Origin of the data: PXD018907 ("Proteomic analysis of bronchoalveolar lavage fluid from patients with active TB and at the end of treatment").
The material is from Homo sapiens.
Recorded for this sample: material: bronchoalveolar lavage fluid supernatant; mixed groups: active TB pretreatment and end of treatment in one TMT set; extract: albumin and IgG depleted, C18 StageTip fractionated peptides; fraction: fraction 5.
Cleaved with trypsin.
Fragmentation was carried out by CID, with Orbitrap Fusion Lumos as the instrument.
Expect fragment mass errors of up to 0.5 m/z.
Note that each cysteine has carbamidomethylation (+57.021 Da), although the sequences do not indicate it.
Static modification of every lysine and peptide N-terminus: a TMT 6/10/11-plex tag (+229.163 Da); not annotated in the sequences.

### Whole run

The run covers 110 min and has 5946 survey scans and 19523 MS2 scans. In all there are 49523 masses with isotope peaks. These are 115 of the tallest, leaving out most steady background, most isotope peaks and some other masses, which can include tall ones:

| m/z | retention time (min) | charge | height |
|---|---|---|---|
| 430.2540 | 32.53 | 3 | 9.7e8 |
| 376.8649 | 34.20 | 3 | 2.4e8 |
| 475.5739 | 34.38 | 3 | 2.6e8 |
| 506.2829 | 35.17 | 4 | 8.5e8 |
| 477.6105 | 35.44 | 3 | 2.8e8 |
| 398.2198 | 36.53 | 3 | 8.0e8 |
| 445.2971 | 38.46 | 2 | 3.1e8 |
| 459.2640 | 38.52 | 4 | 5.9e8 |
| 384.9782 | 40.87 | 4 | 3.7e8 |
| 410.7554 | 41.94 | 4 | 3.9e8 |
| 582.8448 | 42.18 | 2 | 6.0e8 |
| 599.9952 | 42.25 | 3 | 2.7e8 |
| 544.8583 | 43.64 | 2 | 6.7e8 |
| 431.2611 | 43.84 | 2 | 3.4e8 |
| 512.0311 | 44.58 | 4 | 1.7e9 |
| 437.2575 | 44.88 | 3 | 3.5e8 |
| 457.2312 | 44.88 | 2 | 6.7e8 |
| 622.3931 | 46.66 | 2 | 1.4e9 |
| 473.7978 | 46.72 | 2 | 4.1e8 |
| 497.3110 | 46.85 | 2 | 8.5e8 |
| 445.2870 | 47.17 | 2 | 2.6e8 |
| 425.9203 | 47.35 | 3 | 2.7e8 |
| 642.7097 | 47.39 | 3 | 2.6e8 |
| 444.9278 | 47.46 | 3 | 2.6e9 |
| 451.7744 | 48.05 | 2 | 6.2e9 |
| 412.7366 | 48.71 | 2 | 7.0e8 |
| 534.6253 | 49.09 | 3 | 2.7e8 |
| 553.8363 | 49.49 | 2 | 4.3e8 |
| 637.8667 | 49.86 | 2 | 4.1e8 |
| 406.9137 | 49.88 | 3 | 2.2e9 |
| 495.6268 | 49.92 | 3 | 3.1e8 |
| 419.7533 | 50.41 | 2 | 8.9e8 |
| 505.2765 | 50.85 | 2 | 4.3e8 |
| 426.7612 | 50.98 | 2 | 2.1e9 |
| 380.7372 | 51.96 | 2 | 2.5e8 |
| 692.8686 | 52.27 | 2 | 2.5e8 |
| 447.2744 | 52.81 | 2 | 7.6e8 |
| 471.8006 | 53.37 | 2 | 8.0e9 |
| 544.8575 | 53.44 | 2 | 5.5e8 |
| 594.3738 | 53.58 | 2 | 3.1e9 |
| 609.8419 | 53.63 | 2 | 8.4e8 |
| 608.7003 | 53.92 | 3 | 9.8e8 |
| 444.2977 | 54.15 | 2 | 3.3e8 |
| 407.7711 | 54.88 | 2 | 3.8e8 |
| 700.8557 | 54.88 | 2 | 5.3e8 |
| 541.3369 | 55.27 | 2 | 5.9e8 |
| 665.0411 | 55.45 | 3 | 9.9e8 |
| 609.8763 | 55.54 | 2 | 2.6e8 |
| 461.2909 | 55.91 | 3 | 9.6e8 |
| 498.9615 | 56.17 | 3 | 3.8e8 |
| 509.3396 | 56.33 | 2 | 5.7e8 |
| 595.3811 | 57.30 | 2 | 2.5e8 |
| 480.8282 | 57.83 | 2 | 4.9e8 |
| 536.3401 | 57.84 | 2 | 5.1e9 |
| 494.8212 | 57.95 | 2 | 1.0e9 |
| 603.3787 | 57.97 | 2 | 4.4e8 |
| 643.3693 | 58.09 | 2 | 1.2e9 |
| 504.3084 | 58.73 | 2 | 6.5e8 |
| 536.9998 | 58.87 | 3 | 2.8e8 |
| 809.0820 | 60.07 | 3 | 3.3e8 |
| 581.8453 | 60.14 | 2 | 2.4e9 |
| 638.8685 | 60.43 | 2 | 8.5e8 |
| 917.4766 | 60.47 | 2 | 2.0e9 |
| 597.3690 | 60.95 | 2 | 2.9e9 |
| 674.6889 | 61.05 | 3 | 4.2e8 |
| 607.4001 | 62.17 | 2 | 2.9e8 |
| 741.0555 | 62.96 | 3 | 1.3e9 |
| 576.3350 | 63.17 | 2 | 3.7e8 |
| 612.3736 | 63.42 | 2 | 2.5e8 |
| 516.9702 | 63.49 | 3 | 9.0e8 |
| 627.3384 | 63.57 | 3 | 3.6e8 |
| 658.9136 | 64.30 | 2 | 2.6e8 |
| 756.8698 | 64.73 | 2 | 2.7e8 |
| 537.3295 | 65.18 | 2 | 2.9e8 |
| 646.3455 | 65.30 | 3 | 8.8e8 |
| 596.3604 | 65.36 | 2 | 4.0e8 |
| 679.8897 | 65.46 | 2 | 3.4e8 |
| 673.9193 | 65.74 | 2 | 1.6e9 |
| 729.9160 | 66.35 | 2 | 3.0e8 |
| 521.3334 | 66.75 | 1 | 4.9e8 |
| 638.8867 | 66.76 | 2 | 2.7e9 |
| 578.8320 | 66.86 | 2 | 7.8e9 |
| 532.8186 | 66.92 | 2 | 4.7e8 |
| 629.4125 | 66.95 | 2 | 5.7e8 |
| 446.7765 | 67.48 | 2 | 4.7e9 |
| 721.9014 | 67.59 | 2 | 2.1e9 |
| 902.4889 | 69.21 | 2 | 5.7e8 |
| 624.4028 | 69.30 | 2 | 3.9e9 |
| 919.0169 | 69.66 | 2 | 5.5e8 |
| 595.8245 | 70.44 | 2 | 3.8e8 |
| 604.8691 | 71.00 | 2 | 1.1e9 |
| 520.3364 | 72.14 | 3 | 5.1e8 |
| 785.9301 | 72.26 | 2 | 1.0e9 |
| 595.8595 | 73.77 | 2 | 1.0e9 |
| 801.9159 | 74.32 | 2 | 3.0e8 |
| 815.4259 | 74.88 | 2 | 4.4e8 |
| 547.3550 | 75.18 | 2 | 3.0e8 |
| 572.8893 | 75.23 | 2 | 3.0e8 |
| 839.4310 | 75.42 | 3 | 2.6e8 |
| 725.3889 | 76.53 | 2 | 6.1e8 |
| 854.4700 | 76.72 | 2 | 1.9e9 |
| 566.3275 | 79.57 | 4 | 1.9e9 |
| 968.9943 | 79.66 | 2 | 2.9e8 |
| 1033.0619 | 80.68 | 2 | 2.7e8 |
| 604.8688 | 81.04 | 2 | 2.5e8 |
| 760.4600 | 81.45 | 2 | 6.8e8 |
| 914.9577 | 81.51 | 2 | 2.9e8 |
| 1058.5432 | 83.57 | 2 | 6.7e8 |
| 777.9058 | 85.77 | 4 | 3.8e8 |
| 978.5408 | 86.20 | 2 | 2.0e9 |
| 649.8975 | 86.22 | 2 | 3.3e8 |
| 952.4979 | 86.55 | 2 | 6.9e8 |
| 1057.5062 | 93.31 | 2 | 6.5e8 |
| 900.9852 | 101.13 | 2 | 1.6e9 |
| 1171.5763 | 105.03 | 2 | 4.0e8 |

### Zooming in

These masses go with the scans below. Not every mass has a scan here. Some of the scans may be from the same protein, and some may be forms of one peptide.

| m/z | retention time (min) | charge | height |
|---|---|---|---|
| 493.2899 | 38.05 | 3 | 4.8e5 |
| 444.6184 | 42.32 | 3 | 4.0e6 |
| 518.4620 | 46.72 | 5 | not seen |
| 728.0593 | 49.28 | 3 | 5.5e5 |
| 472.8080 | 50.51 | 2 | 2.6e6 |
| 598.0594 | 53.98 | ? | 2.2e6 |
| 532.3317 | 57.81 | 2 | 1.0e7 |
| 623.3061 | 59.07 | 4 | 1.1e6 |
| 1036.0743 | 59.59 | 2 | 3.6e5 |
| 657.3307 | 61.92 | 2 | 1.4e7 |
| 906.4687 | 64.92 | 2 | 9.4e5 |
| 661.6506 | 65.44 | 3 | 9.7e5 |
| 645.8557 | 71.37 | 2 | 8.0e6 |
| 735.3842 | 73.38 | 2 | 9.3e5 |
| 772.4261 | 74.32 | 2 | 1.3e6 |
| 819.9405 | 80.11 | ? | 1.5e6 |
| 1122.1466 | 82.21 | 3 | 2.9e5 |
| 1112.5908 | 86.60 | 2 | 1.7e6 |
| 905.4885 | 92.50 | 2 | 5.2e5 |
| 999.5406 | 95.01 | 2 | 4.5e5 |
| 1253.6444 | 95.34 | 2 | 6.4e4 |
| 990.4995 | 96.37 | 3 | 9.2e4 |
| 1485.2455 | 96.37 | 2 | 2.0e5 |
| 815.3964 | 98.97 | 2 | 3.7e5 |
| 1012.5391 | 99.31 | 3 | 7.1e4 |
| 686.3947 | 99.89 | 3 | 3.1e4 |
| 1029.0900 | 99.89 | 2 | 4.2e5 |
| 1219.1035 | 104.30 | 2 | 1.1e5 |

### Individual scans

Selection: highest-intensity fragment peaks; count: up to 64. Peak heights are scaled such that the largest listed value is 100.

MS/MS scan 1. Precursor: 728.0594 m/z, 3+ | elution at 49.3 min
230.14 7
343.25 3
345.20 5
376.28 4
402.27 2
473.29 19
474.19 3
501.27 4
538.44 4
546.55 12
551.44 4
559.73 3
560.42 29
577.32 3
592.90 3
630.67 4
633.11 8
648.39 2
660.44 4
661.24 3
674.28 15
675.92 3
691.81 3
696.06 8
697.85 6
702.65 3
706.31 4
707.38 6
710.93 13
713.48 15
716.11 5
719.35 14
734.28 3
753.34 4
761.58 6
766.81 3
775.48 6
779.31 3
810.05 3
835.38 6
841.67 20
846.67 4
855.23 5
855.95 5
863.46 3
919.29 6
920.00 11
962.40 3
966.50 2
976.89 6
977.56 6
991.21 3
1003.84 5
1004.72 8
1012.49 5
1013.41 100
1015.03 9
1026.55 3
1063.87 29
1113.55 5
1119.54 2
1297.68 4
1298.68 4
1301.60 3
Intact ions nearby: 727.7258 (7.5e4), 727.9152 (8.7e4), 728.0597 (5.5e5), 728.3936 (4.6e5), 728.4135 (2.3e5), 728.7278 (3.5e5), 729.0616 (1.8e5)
Matched peaks:
- y1, 376.28
- y2, 473.29
- y3, 633.11
- y5, 835.38
- y6, 966.50
- y8++, 710.93
- y9++, 761.58
- y10++, 841.67
- b1, 345.20
- b2, 402.27
- b3, 501.27
- b6, 1119.54
- b6++, 560.42
- b8++, 674.28
- b10++, 775.48
- y2 iso1, 474.19
Interpretation: DGVCTKPMTTCPK (99%)

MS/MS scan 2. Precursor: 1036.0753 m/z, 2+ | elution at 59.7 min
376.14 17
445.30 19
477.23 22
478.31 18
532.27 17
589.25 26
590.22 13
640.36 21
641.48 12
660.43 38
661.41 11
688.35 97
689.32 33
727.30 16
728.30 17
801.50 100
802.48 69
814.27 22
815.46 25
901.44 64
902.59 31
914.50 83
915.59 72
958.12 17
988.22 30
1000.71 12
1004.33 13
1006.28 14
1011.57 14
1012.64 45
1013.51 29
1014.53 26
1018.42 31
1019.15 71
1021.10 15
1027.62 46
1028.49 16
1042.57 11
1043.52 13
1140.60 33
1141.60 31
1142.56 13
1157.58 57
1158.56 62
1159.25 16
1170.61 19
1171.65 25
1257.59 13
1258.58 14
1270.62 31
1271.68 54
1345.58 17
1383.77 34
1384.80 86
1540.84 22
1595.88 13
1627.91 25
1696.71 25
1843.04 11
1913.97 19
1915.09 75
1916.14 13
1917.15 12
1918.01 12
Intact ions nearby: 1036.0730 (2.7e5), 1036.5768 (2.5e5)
Matched peaks:
- y1, 376.14
- y2, 477.23
- y3, 640.36
- y4, 727.30
- y6, 901.44
- y8, 1157.58
- y9, 1270.62
- y10, 1383.77
- b2, 445.30
- b3, 532.27
- b4, 589.25
- b5, 688.35
- b6, 801.50
- b7, 914.50
- b8, 1042.57
- b9, 1170.61
- b10, 1257.59
- y7-H2O, 1011.57
- y13++ or y5, 814.27
- b4 iso1, 590.22
- b5 iso1, 689.32
- y6 iso1, 902.59
Interpretation: SQSGVLIQQSSSYTK (99%)

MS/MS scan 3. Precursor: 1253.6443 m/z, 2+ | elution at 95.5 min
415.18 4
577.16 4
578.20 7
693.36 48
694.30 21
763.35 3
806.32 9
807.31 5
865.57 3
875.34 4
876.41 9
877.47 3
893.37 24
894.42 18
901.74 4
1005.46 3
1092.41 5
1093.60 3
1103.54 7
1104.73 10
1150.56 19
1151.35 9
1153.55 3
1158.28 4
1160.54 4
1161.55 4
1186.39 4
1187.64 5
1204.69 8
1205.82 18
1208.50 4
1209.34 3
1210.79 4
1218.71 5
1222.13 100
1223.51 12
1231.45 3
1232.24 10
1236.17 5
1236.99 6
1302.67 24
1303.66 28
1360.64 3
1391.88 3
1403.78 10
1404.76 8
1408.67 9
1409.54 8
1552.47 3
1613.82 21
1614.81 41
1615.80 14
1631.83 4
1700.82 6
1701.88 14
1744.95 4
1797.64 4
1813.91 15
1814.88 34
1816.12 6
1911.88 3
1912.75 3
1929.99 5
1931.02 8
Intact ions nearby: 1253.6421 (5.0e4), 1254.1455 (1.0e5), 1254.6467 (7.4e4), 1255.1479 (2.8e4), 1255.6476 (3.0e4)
Matched peaks:
- y4, 577.16
- y6, 763.35
- y8, 1005.46
- y9, 1092.41
- y11, 1302.67
- y12, 1403.78
- y14, 1613.82
- y15, 1700.82
- y16, 1813.91
- b2, 415.18
- b3, 578.20
- b4, 693.36
- b5, 806.32
- b6, 893.37
- b8, 1103.54
- b9, 1204.69
- b16, 1929.99
- b6-H2O, 875.34
- a6, 865.57
- y7 or b6-NH3, 876.41
- b4 iso1, 694.30
- b5 iso1, 807.31
- b6 iso1, 894.42
- y9 iso1, 1093.60
- y12 iso1, 1404.76
Interpretation: QGYDLSPLTPLSELSVQCNR (99%)

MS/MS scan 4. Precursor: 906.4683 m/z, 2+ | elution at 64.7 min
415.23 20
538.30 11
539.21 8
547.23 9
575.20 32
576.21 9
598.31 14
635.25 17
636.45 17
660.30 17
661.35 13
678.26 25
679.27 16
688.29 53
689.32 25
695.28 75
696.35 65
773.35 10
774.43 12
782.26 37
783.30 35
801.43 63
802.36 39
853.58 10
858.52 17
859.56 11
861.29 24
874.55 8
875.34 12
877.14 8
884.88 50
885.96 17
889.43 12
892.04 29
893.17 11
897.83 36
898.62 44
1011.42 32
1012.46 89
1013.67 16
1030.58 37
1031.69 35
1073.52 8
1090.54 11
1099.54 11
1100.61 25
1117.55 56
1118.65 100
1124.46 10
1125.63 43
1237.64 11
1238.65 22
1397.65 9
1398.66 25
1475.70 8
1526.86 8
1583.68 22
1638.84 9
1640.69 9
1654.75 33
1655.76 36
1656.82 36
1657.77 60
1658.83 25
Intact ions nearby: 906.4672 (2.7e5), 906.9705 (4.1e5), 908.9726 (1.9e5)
Matched peaks:
- y4, 598.31
- y5, 695.28
- y6, 782.26
- y8, 1011.42
- y9, 1124.46
- y10, 1237.64
- y11, 1397.65
- b2, 415.23
- b3, 575.20
- b4, 688.29
- b5, 801.43
- b7, 1030.58
- b8, 1117.55
- y5-NH3, 678.26
- b7-H2O, 1012.46
- b8-H2O, 1099.54
- a3, 547.23
- a4, 660.30
- a5, 773.35
- a6, 874.55
- precursor-H2O++, 897.83
- b3 iso1, 576.21
- b4 iso1, 689.32
- b5 iso1, 802.36
Interpretation: GQCLITQSPPYYR (99%)

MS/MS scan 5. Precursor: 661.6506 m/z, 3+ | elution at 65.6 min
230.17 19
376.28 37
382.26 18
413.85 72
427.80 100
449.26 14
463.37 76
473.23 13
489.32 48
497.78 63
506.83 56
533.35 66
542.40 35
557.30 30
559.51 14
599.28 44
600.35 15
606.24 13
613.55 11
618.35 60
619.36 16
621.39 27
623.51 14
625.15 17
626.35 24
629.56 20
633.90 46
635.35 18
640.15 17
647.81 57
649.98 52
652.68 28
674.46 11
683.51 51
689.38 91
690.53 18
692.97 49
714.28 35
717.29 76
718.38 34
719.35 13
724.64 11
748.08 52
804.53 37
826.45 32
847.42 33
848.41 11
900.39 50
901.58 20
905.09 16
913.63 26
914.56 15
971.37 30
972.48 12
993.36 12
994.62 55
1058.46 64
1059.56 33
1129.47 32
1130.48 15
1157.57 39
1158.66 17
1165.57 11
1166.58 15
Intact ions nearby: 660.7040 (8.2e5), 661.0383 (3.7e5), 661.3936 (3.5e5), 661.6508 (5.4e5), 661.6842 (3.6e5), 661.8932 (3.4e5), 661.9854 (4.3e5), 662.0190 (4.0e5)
Matched peaks:
- y4, 599.28
- y5, 714.28
- y6, 900.39
- y7, 971.37
- y8, 1058.46
- y9, 1129.47
- y10++, 633.90
- b3, 557.30
- b4, 717.29
- b5++, 427.80
- b6++, 463.37
- b7++, 506.83
- b8++, 542.40
- b9++, 635.35
- b10++, 692.97
- b13++, 905.09
- b9-H2O++, 626.35
- y4 iso1, 600.35
- b4 iso1, 718.38
- y6 iso1, 901.58
- y7 iso1, 972.48
- y8 iso1, 1059.56
- y9 iso1, 1130.48
Interpretation: EVVCHASAWDFYNR (99%)

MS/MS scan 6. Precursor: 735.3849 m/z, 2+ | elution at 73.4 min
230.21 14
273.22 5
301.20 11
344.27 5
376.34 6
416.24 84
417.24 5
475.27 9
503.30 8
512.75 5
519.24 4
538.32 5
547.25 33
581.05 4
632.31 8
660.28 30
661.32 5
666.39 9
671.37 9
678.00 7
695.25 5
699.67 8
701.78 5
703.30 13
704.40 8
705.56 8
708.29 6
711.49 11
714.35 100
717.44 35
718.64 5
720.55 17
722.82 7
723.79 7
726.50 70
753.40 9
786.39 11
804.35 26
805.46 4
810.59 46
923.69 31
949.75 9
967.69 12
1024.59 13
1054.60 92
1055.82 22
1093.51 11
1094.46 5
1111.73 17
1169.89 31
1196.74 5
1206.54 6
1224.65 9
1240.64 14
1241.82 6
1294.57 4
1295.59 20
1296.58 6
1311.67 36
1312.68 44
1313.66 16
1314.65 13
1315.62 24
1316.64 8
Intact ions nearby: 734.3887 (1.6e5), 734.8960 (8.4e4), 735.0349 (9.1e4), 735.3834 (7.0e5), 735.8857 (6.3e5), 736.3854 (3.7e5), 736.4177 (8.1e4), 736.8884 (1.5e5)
Matched peaks:
- y5, 503.30
- y6, 666.39
- y7, 753.40
- y8, 810.59
- y9, 923.69
- y10, 1054.60
- y11, 1169.89
- b1, 301.20
- b2, 416.24
- b3, 547.25
- b4, 660.28
- b5, 717.44
- b6, 804.35
- b7, 967.69
- b8, 1024.59
- b9, 1111.73
- b10, 1224.65
- b11, 1295.59
- b6-H2O, 786.39
- b9-H2O, 1093.51
- b10-H2O, 1206.54
- a1, 273.22
- a3, 519.24
- a4, 632.31
- a10, 1196.74
- precursor-H2O++, 726.50
- b2 iso1, 417.24
- b4 iso1, 661.32
- b6 iso1, 805.46
- b9-H2O iso1, 1094.46
- b11 iso1, 1296.58
Interpretation: ADMLGSYGSLAR (99%)

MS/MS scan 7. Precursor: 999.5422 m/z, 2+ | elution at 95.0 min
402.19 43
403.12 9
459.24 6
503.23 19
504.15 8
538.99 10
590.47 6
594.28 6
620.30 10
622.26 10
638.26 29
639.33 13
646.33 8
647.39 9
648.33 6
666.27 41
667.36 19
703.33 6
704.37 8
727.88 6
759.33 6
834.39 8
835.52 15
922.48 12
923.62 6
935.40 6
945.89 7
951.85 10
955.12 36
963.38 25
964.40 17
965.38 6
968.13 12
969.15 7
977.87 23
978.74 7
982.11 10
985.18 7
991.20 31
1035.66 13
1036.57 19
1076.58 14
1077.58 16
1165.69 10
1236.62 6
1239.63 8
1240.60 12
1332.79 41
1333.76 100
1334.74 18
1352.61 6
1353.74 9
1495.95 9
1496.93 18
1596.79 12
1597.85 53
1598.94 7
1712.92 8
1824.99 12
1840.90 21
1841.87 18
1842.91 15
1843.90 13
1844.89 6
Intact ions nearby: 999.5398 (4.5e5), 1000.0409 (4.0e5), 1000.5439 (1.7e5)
Matched peaks:
- y6, 646.33
- y7, 759.33
- y8, 922.48
- y9, 1035.66
- y12, 1332.79
- y13, 1495.95
- y14, 1596.79
- b2, 402.19
- b3, 503.23
- b4, 666.27
- b6, 834.39
- b7, 963.38
- b8, 1076.58
- b9, 1239.63
- b10, 1352.61
- b13, 1597.85
- a4, 638.26
- a7, 935.40
- b2 iso1, 403.12
- b3 iso1, 504.15
- b4 iso1, 667.36
- y8 iso1, 923.62
- b7 iso1, 964.40
- b13 iso1, 1598.94
Interpretation: GDTYPAELYITGSILR (99%)

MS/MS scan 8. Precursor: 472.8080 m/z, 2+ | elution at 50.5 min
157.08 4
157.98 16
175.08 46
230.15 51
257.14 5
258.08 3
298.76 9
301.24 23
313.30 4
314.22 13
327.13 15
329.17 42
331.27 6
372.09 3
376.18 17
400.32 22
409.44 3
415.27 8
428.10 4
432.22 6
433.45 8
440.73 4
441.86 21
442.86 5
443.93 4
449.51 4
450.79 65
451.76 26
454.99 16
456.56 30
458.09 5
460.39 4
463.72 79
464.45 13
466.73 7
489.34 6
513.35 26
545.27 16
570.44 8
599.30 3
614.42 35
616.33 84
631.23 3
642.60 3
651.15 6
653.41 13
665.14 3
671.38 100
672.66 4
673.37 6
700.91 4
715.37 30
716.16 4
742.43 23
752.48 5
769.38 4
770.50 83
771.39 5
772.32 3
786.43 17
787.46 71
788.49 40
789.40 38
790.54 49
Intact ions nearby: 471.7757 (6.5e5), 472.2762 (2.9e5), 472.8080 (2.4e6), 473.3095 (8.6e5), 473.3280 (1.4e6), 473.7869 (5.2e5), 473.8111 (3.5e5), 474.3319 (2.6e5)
Matched peaks:
- y1, 175.08
- y3, 331.27
- y4, 432.22
- y5, 545.27
- y6, 616.33
- b1, 329.17
- b2, 400.32
- b3, 513.35
- b4, 614.42
- b5, 671.38
- b6, 770.50
- y1-H2O, 157.08
- y1-NH3, 157.98
- y2-NH3, 257.14
- y3-NH3, 314.22
- y4-NH3, 415.27
- y6-NH3, 599.30
- b5-H2O, 653.41
- b6-H2O, 752.48
- a1, 301.24
- a6, 742.43
- precursor-H2O++, 463.72
- b6 iso1, 771.39
Interpretation: VALTGVR (90%)

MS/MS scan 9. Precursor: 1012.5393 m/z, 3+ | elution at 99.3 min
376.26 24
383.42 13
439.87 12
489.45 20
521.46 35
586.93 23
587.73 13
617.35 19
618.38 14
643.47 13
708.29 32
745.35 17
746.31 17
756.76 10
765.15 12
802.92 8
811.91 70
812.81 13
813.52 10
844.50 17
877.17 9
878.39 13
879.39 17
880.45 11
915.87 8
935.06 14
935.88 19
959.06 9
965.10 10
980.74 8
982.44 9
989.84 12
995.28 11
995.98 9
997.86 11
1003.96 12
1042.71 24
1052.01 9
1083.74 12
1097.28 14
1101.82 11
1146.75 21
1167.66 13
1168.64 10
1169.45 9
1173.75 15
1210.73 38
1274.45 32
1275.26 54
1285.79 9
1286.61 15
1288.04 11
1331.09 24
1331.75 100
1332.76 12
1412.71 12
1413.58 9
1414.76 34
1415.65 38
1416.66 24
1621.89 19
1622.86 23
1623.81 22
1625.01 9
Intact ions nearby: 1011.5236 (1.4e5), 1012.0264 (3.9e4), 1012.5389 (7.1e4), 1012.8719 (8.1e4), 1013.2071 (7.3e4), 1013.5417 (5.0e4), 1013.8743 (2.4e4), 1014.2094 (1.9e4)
Matched peaks:
- y1, 376.26
- y2, 489.45
- y3, 617.35
- y4, 745.35
- y5, 844.50
- y7, 1167.66
- y11, 1621.89
- y11++, 811.91
- y14++, 997.86
- b5++, 383.42
- b6, 878.39
- b6++, 439.87
- b7++, 521.46
- b8++, 586.93
- b9, 1285.79
- b9++, 643.47
- b10, 1414.76
- b10++, 708.29
- b11++, 756.76
- b14++, 935.06
- b19++, 1274.45
- b20++, 1331.09
- y7 iso1, 1168.64
- y11 iso1, 1622.86
Interpretation: HGLEVIYMIEPIDEYCVQQLK (99%)

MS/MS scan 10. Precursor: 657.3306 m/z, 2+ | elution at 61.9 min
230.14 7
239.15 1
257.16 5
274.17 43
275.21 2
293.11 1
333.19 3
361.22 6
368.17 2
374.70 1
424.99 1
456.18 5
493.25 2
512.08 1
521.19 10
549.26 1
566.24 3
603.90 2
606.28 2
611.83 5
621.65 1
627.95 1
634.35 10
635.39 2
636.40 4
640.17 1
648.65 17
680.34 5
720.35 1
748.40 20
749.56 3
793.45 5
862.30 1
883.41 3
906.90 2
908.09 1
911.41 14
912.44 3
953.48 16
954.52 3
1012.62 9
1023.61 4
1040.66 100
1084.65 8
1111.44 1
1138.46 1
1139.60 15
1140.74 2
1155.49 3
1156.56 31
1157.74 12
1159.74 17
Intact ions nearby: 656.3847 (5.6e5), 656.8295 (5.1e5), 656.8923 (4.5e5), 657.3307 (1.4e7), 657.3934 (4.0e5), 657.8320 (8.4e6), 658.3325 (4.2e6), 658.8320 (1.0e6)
Matched peaks:
- y2, 274.17
- y4, 566.24
- y5, 680.34
- y6, 793.45
- y7, 953.48
- b1, 361.22
- b2, 521.19
- b3, 634.35
- b4, 748.40
- b5, 911.41
- b6, 1040.66
- b7, 1139.60
- y2-NH3, 257.16
- b6-NH3, 1023.61
- a1, 333.19
- a2, 493.25
- a3, 606.28
- a5, 883.41
- precursor-H2O++, 648.65
- b3 iso1, 635.39
- b4 iso1, 749.56
- b5 iso1, 912.44
- y7 iso1, 954.52
- b7 iso1, 1140.74
Interpretation: MCLNYEVR (99%)

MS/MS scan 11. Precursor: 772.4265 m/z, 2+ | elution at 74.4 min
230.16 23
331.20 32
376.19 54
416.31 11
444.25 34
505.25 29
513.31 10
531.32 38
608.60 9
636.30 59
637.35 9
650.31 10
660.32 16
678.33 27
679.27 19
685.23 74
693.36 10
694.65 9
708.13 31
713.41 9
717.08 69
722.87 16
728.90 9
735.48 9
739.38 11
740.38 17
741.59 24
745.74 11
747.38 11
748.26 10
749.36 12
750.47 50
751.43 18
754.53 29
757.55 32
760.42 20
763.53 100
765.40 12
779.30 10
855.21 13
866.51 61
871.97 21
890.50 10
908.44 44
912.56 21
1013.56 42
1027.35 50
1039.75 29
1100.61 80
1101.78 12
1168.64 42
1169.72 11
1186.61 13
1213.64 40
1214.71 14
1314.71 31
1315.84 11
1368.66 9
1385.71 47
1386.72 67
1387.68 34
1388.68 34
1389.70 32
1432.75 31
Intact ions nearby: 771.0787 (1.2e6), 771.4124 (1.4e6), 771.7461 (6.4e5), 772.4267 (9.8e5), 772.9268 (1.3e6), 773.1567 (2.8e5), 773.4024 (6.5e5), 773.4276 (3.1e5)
Matched peaks:
- y1, 376.19
- y2, 505.25
- y3, 636.30
- y4, 765.40
- y5, 866.51
- y6, 1013.56
- y7, 1100.61
- y8, 1213.64
- b1, 331.20
- b2, 444.25
- b3, 531.32
- b4, 678.33
- b5, 779.30
- b6, 908.44
- b8, 1168.64
- y4-H2O, 747.38
- b3-H2O, 513.31
- b4-H2O, 660.32
- b6-H2O, 890.50
- a2, 416.31
- precursor-H2O++, 763.53
- y3 iso1, 637.35
- y7 iso1, 1101.78
- b8 iso1, 1169.72
- y8 iso1, 1214.71
Interpretation: TLSFTEMEK (99%)

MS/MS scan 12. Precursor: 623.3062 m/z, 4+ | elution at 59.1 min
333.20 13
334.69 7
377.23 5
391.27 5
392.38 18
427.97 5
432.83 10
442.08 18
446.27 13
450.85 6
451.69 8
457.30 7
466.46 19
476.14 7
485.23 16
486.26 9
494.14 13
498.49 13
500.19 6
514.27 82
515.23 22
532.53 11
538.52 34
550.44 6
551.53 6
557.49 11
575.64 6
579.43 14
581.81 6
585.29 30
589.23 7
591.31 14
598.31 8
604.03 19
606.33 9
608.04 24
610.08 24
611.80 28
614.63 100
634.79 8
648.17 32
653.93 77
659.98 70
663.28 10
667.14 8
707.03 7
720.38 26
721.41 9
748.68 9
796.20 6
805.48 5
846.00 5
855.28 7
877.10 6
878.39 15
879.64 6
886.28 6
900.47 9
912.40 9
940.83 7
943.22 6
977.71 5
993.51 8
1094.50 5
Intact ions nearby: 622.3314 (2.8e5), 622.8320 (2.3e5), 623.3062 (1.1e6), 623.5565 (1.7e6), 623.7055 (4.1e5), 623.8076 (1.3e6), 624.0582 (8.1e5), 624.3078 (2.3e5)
Matched peaks:
- y3, 333.20
- y4, 446.27
- y5, 606.33
- y6, 663.28
- y7, 720.38
- y9, 878.39
- y10, 993.51
- y11, 1094.50
- y12++, 598.31
- y17++, 912.40
- y19+++, 659.98
- b1, 377.23
- b2, 514.27
- b4++, 334.69
- b5++, 392.38
- b7++, 498.49
- b9++, 648.17
- b10+++, 466.46
- b12+++, 538.52
- b13+++, 557.49
- b14+++, 591.31
- b15+++, 610.08
- b2 iso1, 515.23
- y7 iso1, 721.41
Interpretation: FHPGDVIYHTTDGTGGCISAR (99%)

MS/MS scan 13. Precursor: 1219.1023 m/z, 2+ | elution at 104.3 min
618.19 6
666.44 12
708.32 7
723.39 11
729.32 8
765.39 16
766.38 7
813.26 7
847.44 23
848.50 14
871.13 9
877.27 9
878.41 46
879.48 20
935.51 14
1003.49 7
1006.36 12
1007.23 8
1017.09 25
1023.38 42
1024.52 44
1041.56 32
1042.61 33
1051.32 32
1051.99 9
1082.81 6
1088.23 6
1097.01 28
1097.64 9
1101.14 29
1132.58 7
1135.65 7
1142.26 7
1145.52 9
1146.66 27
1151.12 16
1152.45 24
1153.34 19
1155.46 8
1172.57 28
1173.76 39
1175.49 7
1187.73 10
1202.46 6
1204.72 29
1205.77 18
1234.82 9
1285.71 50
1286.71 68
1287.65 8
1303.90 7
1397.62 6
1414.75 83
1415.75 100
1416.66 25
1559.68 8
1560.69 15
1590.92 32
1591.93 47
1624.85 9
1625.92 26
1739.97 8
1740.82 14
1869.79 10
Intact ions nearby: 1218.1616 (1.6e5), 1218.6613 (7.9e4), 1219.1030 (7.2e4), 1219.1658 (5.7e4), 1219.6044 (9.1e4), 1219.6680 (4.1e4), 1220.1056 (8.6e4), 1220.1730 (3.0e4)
Against scan 9, the neutral mass is about 598.41 Da lighter. Recurring here: scan 9's b6, b9 and b10. Moved by the same mass: that scan's y11 to 1023.38 (y8 here).
Matched peaks:
- y6, 813.26
- y8, 1023.38
- y9, 1152.45
- y12, 1559.68
- b4, 666.44
- b5, 765.39
- b6, 878.41
- b7, 1041.56
- b8, 1172.57
- b9, 1285.71
- b10, 1414.75
- b12, 1624.85
- b13, 1739.97
- y8-NH3, 1006.36
- b10-NH3, 1397.62
- b5 iso1, 766.38
- b6 iso1, 879.48
- y8-NH3 iso1, 1007.23
- y9 iso1, 1153.34
Interpretation: HGLEVIYMIEPIDEYCVQ (99%)

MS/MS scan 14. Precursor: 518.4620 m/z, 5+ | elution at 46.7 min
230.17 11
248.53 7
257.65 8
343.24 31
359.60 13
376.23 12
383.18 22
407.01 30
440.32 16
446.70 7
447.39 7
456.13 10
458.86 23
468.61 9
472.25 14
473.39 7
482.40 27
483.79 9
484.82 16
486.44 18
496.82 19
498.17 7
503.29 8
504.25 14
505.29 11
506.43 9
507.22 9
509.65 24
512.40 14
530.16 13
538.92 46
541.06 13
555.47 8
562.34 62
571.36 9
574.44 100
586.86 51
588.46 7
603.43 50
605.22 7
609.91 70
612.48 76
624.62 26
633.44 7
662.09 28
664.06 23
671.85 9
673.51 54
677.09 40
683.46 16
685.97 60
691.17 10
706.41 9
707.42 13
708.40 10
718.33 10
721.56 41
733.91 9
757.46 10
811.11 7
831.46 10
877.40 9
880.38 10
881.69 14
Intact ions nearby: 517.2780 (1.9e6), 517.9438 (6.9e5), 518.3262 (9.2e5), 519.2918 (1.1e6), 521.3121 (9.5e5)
Matched peaks:
- y3, 343.24
- y4, 472.25
- y5, 571.36
- y8++, 458.86
- y9++, 538.92
- y10++, 574.44
- y11++, 609.91
- y12++, 683.46
- y13++, 733.91
- y15++, 811.11
- y16+++, 586.86
- b3, 605.22
- b4, 718.33
- b5, 831.46
- b6++, 484.82
- b9++, 612.48
- b10++, 685.97
- b11++, 721.56
- b16+++, 673.51
- b3-NH3, 588.46
- b10-H2O++, 677.09
Interpretation: QCSILHGPTFAACHAHVEPAR (99%)

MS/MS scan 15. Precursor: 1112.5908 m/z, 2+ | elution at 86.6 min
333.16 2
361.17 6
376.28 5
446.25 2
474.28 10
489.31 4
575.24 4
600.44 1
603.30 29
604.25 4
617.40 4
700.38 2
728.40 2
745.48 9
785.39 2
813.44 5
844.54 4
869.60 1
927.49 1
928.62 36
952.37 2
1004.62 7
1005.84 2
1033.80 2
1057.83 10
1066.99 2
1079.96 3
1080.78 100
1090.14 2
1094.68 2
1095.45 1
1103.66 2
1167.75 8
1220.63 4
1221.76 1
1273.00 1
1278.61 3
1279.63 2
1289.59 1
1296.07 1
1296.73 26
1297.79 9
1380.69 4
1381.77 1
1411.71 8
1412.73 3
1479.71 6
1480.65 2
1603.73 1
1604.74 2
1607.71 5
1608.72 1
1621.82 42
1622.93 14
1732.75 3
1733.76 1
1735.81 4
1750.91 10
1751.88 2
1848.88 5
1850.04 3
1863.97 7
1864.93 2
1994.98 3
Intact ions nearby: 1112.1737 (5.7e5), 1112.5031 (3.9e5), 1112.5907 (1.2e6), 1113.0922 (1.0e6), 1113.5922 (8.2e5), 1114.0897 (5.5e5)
Relative to scan 9, this peptide measures about 811.43 Da lighter. Recurring here: scan 9's y1, y2, y3, y4, y5, y7 and y11. Shifted by that mass: that scan's b9 to 474.28 (b2 here), b10 to 603.30 (b3 here).
Matched peaks:
- y1, 376.28
- y2, 489.31
- y3, 617.40
- y4, 745.48
- y5, 844.54
- y6, 1004.62
- y7, 1167.75
- y8, 1296.73
- y9, 1411.71
- y11, 1621.82
- y12, 1750.91
- y13, 1863.97
- b1, 361.17
- b2, 474.28
- b3, 603.30
- b4, 700.38
- b5, 813.44
- b6, 928.62
- b8, 1220.63
- b9, 1380.69
- b10, 1479.71
- b11, 1607.71
- b12, 1735.81
- b13, 1848.88
- y3-NH3, 600.44
- y8-H2O, 1278.61
- y11-NH3, 1604.74
- y12-H2O, 1732.75
- a2, 446.25
- b3 iso1, 604.25
- b8 iso1, 1221.76
- y8 iso1, 1297.79
- b9 iso1, 1381.77
- y9 iso1, 1412.73
- b10 iso1, 1480.65
- b11 iso1, 1608.72
- y11 iso1, 1622.93
- y12-H2O iso1, 1733.76
- y12 iso1, 1751.88
- b13 iso1, 1850.04
- y13 iso1, 1864.93
Interpretation: MIEPIDEYCVQQLK (99%)

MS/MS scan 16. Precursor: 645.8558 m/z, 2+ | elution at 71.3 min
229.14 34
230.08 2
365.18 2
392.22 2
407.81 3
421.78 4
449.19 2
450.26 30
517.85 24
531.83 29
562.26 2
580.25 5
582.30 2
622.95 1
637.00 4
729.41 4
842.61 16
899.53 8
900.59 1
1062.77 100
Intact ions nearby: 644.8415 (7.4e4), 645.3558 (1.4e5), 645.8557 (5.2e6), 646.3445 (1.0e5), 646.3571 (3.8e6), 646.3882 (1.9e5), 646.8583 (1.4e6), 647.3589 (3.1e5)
Matched peaks:
- y2, 229.14
- y3, 392.22
- y4, 449.19
- b3, 582.30
- b4, 729.41
- b5, 842.61
- b5++, 421.78
- b6, 899.53
- b6++, 450.26
- b7++, 531.83
- b8++, 580.25
- precursor-H2O++, 637.00
- b6 iso1, 900.59
Interpretation: HSQFIGYPI (95%)

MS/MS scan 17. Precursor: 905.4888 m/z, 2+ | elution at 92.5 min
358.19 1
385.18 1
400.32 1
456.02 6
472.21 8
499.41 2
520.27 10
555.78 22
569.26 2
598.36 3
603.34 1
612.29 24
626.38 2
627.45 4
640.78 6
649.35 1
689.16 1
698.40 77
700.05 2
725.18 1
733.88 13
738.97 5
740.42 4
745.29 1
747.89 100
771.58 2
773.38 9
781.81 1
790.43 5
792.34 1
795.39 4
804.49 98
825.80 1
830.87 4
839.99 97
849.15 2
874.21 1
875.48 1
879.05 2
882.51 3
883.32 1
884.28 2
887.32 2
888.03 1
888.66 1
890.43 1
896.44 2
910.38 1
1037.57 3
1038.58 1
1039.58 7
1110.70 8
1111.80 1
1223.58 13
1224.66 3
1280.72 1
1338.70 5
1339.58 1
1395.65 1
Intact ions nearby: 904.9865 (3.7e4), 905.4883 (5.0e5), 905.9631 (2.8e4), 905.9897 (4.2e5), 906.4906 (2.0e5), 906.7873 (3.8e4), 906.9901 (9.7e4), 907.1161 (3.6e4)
Matched peaks:
- y10, 1037.57
- y13, 1338.70
- b3, 472.21
- b5, 626.38
- b6, 773.38
- b8, 1039.58
- b8++, 520.27
- b9, 1110.70
- b9++, 555.78
- b10, 1223.58
- b11++, 640.78
- b12++, 698.40
- b13++, 747.89
- b14++, 804.49
- b15++, 839.99
- a5, 598.36
- b10++ or y12-H2O++, 612.29
- y10 iso1, 1038.58
- b9 iso1, 1111.80
- b10 iso1, 1224.66
- y13 iso1, 1339.58
Interpretation: GANPGFHEAIGDVLAL (99%)

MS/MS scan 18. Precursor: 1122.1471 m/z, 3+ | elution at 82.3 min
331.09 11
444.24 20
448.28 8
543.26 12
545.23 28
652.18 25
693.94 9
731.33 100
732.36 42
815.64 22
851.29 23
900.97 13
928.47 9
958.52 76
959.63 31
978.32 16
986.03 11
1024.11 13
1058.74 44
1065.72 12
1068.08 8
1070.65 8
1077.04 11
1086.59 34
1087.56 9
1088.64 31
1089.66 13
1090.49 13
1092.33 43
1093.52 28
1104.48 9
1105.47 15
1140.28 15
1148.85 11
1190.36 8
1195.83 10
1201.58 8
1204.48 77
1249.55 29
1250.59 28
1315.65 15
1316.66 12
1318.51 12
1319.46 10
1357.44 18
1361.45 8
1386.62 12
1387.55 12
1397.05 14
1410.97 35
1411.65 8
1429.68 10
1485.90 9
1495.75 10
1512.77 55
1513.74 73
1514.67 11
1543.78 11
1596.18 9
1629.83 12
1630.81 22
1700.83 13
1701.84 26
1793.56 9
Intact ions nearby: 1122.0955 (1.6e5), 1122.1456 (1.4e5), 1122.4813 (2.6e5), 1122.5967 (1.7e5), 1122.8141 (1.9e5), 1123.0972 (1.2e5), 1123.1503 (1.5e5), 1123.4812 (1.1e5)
Matched peaks:
- y3, 448.28
- y4, 545.23
- y8, 958.52
- y9, 1086.59
- y10, 1249.55
- y11, 1386.62
- y11++, 693.94
- y13, 1701.84
- y13++, 851.29
- y16++, 1024.11
- y17++, 1088.64
- b3, 652.18
- b5, 978.32
- b6, 1092.33
- b8, 1318.51
- b14++, 1058.74
- b15++, 1140.28
- b16++, 1204.48
- b19++, 1361.45
- b20++, 1410.97
- y21++ or b9-H2O, 1357.44
- y8 iso1, 959.63
- y9 iso1, 1087.56
- b6 iso1, 1093.52
- y10 iso1, 1250.59
- b8 iso1, 1319.46
- y11 iso1, 1387.55
Interpretation: FCDYYNPEGQCEWHYQPCGVPCLR (99%)

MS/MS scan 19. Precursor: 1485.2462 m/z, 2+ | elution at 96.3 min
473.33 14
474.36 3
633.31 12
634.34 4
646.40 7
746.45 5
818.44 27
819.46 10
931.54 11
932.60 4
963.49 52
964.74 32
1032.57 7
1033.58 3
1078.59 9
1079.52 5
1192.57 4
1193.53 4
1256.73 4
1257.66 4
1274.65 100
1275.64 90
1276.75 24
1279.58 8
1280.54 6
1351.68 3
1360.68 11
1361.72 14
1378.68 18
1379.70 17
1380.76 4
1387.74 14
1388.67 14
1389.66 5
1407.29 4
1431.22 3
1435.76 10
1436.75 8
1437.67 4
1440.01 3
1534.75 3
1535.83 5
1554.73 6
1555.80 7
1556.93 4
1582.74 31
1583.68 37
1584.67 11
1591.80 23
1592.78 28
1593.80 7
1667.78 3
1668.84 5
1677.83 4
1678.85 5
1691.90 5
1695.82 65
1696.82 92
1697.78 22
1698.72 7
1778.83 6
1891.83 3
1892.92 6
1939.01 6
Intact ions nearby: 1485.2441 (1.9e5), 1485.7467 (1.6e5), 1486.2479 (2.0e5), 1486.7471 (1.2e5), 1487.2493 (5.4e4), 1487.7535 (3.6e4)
Matched peaks:
- y2, 473.33
- y3, 633.31
- y4, 746.45
- y6, 963.49
- y7, 1078.59
- y9, 1274.65
- y10, 1387.74
- y11, 1534.75
- y12, 1591.80
- b4, 646.40
- b6, 818.44
- b7, 931.54
- b8, 1032.57
- b9, 1192.57
- b10, 1279.58
- b11, 1378.68
- b12, 1435.76
- b13, 1582.74
- b14, 1695.82
- b16, 1891.83
- y9-H2O, 1256.73
- y9-NH3, 1257.66
- b11-H2O, 1360.68
- b14-H2O, 1677.83
- b14-NH3, 1678.85
- a13, 1554.73
- a14, 1667.78
- y2 iso1, 474.36
- y3 iso1, 634.34
- b6 iso1, 819.46
- b7 iso1, 932.60
- b8 iso1, 1033.58
- y7 iso1, 1079.52
- y9 iso1, 1275.64
- b10 iso1, 1280.54
- b11 iso1, 1379.70
- y10 iso1, 1388.67
- b12 iso1, 1436.75
- b13 iso1, 1583.68
- y12 iso1, 1592.78
Interpretation: SLSEGDITCSVGFIPVDGCICPK (99%)

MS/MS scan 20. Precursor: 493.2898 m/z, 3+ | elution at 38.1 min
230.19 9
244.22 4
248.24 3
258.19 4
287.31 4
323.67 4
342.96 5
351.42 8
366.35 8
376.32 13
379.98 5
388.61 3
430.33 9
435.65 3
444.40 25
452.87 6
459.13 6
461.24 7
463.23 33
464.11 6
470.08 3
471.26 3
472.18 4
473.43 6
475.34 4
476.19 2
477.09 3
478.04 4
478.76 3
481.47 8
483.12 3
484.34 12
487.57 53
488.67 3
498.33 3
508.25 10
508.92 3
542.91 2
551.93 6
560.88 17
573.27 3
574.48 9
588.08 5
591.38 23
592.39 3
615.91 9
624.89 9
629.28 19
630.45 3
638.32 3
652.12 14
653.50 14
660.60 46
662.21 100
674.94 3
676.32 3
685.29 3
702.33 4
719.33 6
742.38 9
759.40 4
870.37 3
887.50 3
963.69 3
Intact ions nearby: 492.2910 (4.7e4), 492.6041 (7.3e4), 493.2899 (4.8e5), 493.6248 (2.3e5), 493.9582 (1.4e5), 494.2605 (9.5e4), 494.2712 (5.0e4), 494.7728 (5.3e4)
Matched peaks:
- y1, 376.32
- y2, 463.23
- y3, 591.38
- y4, 719.33
- y6, 963.69
- b4, 759.40
- b5, 887.50
- b5++, 444.40
- b6++, 508.25
- b7++, 551.93
- y3-NH3, 574.48
- y4-H2O++, 351.42
- b2-NH3, 498.33
- b3-NH3, 629.28
- b4-NH3, 742.38
- precursor-H2O+++, 487.57
- y2 iso1, 464.11
- y3 iso1, 592.39
- b3-NH3 iso1, 630.45
Interpretation: REMLQQSK (99%)

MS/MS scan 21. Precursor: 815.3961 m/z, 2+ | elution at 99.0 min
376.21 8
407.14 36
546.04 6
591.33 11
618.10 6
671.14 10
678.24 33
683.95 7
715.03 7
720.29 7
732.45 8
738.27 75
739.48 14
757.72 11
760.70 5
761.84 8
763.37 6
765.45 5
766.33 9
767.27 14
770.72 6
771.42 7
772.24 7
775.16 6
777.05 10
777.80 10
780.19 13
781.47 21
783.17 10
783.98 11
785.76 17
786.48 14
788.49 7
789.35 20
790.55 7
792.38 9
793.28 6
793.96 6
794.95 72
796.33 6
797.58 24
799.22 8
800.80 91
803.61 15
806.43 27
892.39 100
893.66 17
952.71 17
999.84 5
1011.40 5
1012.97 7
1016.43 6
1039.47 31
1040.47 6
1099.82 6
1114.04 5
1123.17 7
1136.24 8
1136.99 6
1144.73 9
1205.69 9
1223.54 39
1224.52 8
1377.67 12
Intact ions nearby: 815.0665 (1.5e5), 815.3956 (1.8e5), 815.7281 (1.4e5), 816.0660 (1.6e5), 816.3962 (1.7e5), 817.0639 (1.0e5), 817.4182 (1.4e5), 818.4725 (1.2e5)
Matched peaks:
- y4, 407.14
- y6, 591.33
- y7, 738.27
- b3, 678.24
- b5, 892.39
- b6, 1039.47
- b8, 1223.54
- b10, 1377.67
- y7-H2O, 720.29
- a6, 1011.40
- precursor-H2O++, 806.43
- b6 iso1, 1040.47
- b8 iso1, 1224.52
Interpretation: WFDVDFPSPGPH (98%)

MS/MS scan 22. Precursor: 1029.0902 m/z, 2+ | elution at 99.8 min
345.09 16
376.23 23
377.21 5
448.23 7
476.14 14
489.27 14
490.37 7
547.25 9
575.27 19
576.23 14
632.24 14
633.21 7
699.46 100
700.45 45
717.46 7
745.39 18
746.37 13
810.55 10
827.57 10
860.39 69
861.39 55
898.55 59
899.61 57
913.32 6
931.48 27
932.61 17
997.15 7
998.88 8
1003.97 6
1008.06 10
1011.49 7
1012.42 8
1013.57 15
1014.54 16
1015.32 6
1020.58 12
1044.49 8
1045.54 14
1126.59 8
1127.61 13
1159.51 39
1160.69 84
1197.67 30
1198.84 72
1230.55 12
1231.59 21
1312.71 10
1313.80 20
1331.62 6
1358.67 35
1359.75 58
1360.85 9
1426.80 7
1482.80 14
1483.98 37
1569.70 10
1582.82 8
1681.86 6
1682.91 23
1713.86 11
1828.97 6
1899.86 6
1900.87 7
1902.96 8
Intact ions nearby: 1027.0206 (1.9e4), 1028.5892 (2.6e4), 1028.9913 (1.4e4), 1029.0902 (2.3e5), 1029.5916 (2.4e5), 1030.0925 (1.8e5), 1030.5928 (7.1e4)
Matched peaks:
- y1, 376.23
- y2, 489.27
- y4, 699.46
- y5, 827.57
- y6, 898.55
- y7, 1013.57
- y8, 1126.59
- y9, 1197.67
- y10, 1312.71
- y12, 1482.80
- b1, 345.09
- b2, 476.14
- b3, 575.27
- b4, 632.24
- b5, 745.39
- b6, 860.39
- b7, 931.48
- b8, 1044.49
- b9, 1159.51
- b10, 1230.55
- b11, 1358.67
- b14, 1681.86
- y5-NH3, 810.55
- b7-H2O, 913.32
- a2, 448.23
- a3, 547.25
- a5, 717.46
- y1 iso1, 377.21
- b4 iso1, 633.21
- y4 iso1, 700.45
- b7 iso1, 932.61
Interpretation: DMVGLDALDAQPLLK (99%)

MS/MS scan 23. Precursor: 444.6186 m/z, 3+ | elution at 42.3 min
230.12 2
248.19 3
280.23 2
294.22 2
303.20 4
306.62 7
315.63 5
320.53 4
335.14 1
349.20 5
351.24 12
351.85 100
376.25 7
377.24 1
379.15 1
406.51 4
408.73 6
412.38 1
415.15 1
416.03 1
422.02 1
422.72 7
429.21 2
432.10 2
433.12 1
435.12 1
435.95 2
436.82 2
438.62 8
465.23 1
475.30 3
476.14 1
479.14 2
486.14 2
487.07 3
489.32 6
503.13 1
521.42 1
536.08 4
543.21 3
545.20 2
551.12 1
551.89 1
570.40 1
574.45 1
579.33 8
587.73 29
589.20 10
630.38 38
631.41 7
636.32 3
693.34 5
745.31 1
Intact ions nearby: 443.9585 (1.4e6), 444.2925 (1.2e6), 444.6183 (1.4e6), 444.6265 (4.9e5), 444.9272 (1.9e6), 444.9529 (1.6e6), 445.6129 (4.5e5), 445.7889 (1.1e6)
Matched peaks:
- y6, 630.38
- y6++, 315.63
- b1, 587.73
- b2++, 351.85
- b6++, 536.08
- b7++, 579.33
- y6 iso1, 631.41
Interpretation: KN[Deamidated]GIVVSR (80%); else something else (20%)

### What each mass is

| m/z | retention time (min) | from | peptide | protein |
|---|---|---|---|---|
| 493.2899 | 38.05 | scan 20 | REMLQQSK | HSP90AA1 (or a close relative) |
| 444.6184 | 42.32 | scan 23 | KN[Deamidated]GIVVSR (uncertain) | MUC5AC, if the peptide is right |
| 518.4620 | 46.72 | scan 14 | QCSILHGPTFAACHAHVEPAR | MUC5AC |
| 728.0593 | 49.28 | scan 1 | DGVCTKPMTTCPK | MUC5AC |
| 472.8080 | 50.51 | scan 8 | VALTGVR | PTPRJ |
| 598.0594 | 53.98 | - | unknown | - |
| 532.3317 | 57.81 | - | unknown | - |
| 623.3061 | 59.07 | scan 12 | FHPGDVIYHTTDGTGGCISAR | MUC5AC |
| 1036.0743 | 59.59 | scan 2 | SQSGVLIQQSSSYTK | MUC5AC |
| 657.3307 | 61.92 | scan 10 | MCLNYEVR | MUC5AC |
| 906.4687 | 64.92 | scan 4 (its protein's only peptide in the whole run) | GQCLITQSPPYYR | HABP2 (rests on one peptide) |
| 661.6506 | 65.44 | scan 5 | EVVCHASAWDFYNR | ACE |
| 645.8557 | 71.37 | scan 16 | HSQFIGYPI | HSP90AA1 (or a close relative) |
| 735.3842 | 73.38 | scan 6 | ADMLGSYGSLAR | PSMB4 |
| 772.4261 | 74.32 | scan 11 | TLSFTEMEK | F13B |
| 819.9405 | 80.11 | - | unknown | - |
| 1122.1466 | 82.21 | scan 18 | FCDYYNPEGQCEWHYQPCGVPCLR | MUC5AC |
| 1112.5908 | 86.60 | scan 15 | MIEPIDEYCVQQLK | HSP90AA1 |
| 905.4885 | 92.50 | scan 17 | GANPGFHEAIGDVLAL | ACE |
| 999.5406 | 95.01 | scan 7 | GDTYPAELYITGSILR | F13B |
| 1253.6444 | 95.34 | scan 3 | QGYDLSPLTPLSELSVQCNR | F13B |
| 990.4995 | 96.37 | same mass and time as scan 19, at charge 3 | SLSEGDITCSVGFIPVDGCICPK | MUC5AC |
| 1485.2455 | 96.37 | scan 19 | SLSEGDITCSVGFIPVDGCICPK | MUC5AC |
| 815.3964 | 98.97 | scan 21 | WFDVDFPSPGPH | MUC5AC |
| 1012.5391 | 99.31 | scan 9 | HGLEVIYMIEPIDEYCVQQLK | HSP90AA1 |
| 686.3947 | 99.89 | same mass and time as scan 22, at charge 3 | DMVGLDALDAQPLLK | ACE |
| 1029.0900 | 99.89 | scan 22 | DMVGLDALDAQPLLK | ACE |
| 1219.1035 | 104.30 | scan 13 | HGLEVIYMIEPIDEYCVQ | HSP90AA1 |

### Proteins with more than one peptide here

- Scans 1, 2, 10, 12, 14, 18, 19 and 21: 8 peptides of Mucin-5AC (MUC5AC, P98088). These scans cover residues 164-178, 694-706, 723-745, 1094-1114, 1164-1187, 1284-1304, 1752-1763 and 1830-1837 of its 5654 residues. Scan 23 may belong here too.
- Scans 3, 7 and 11: 3 peptides of Coagulation factor XIII B chain (F13B, P05160). These scans cover residues 488-507, 583-591 and 618-633 of its 661 residues.
- Scans 5, 17 and 22: 3 peptides of Angiotensin-converting enzyme (ACE, P12821). These scans cover residues 356-369, 411-426 and 587-601 of its 1306 residues.
- Scans 9, 13, 15, 16 and 20: 5 peptides of Heat shock protein HSP 90-alpha (HSP90AA1, P07900). These scans cover residues 210-218, 400-407 and 514-534 of its 732 residues. 2 of the peptides could also come from a close relative.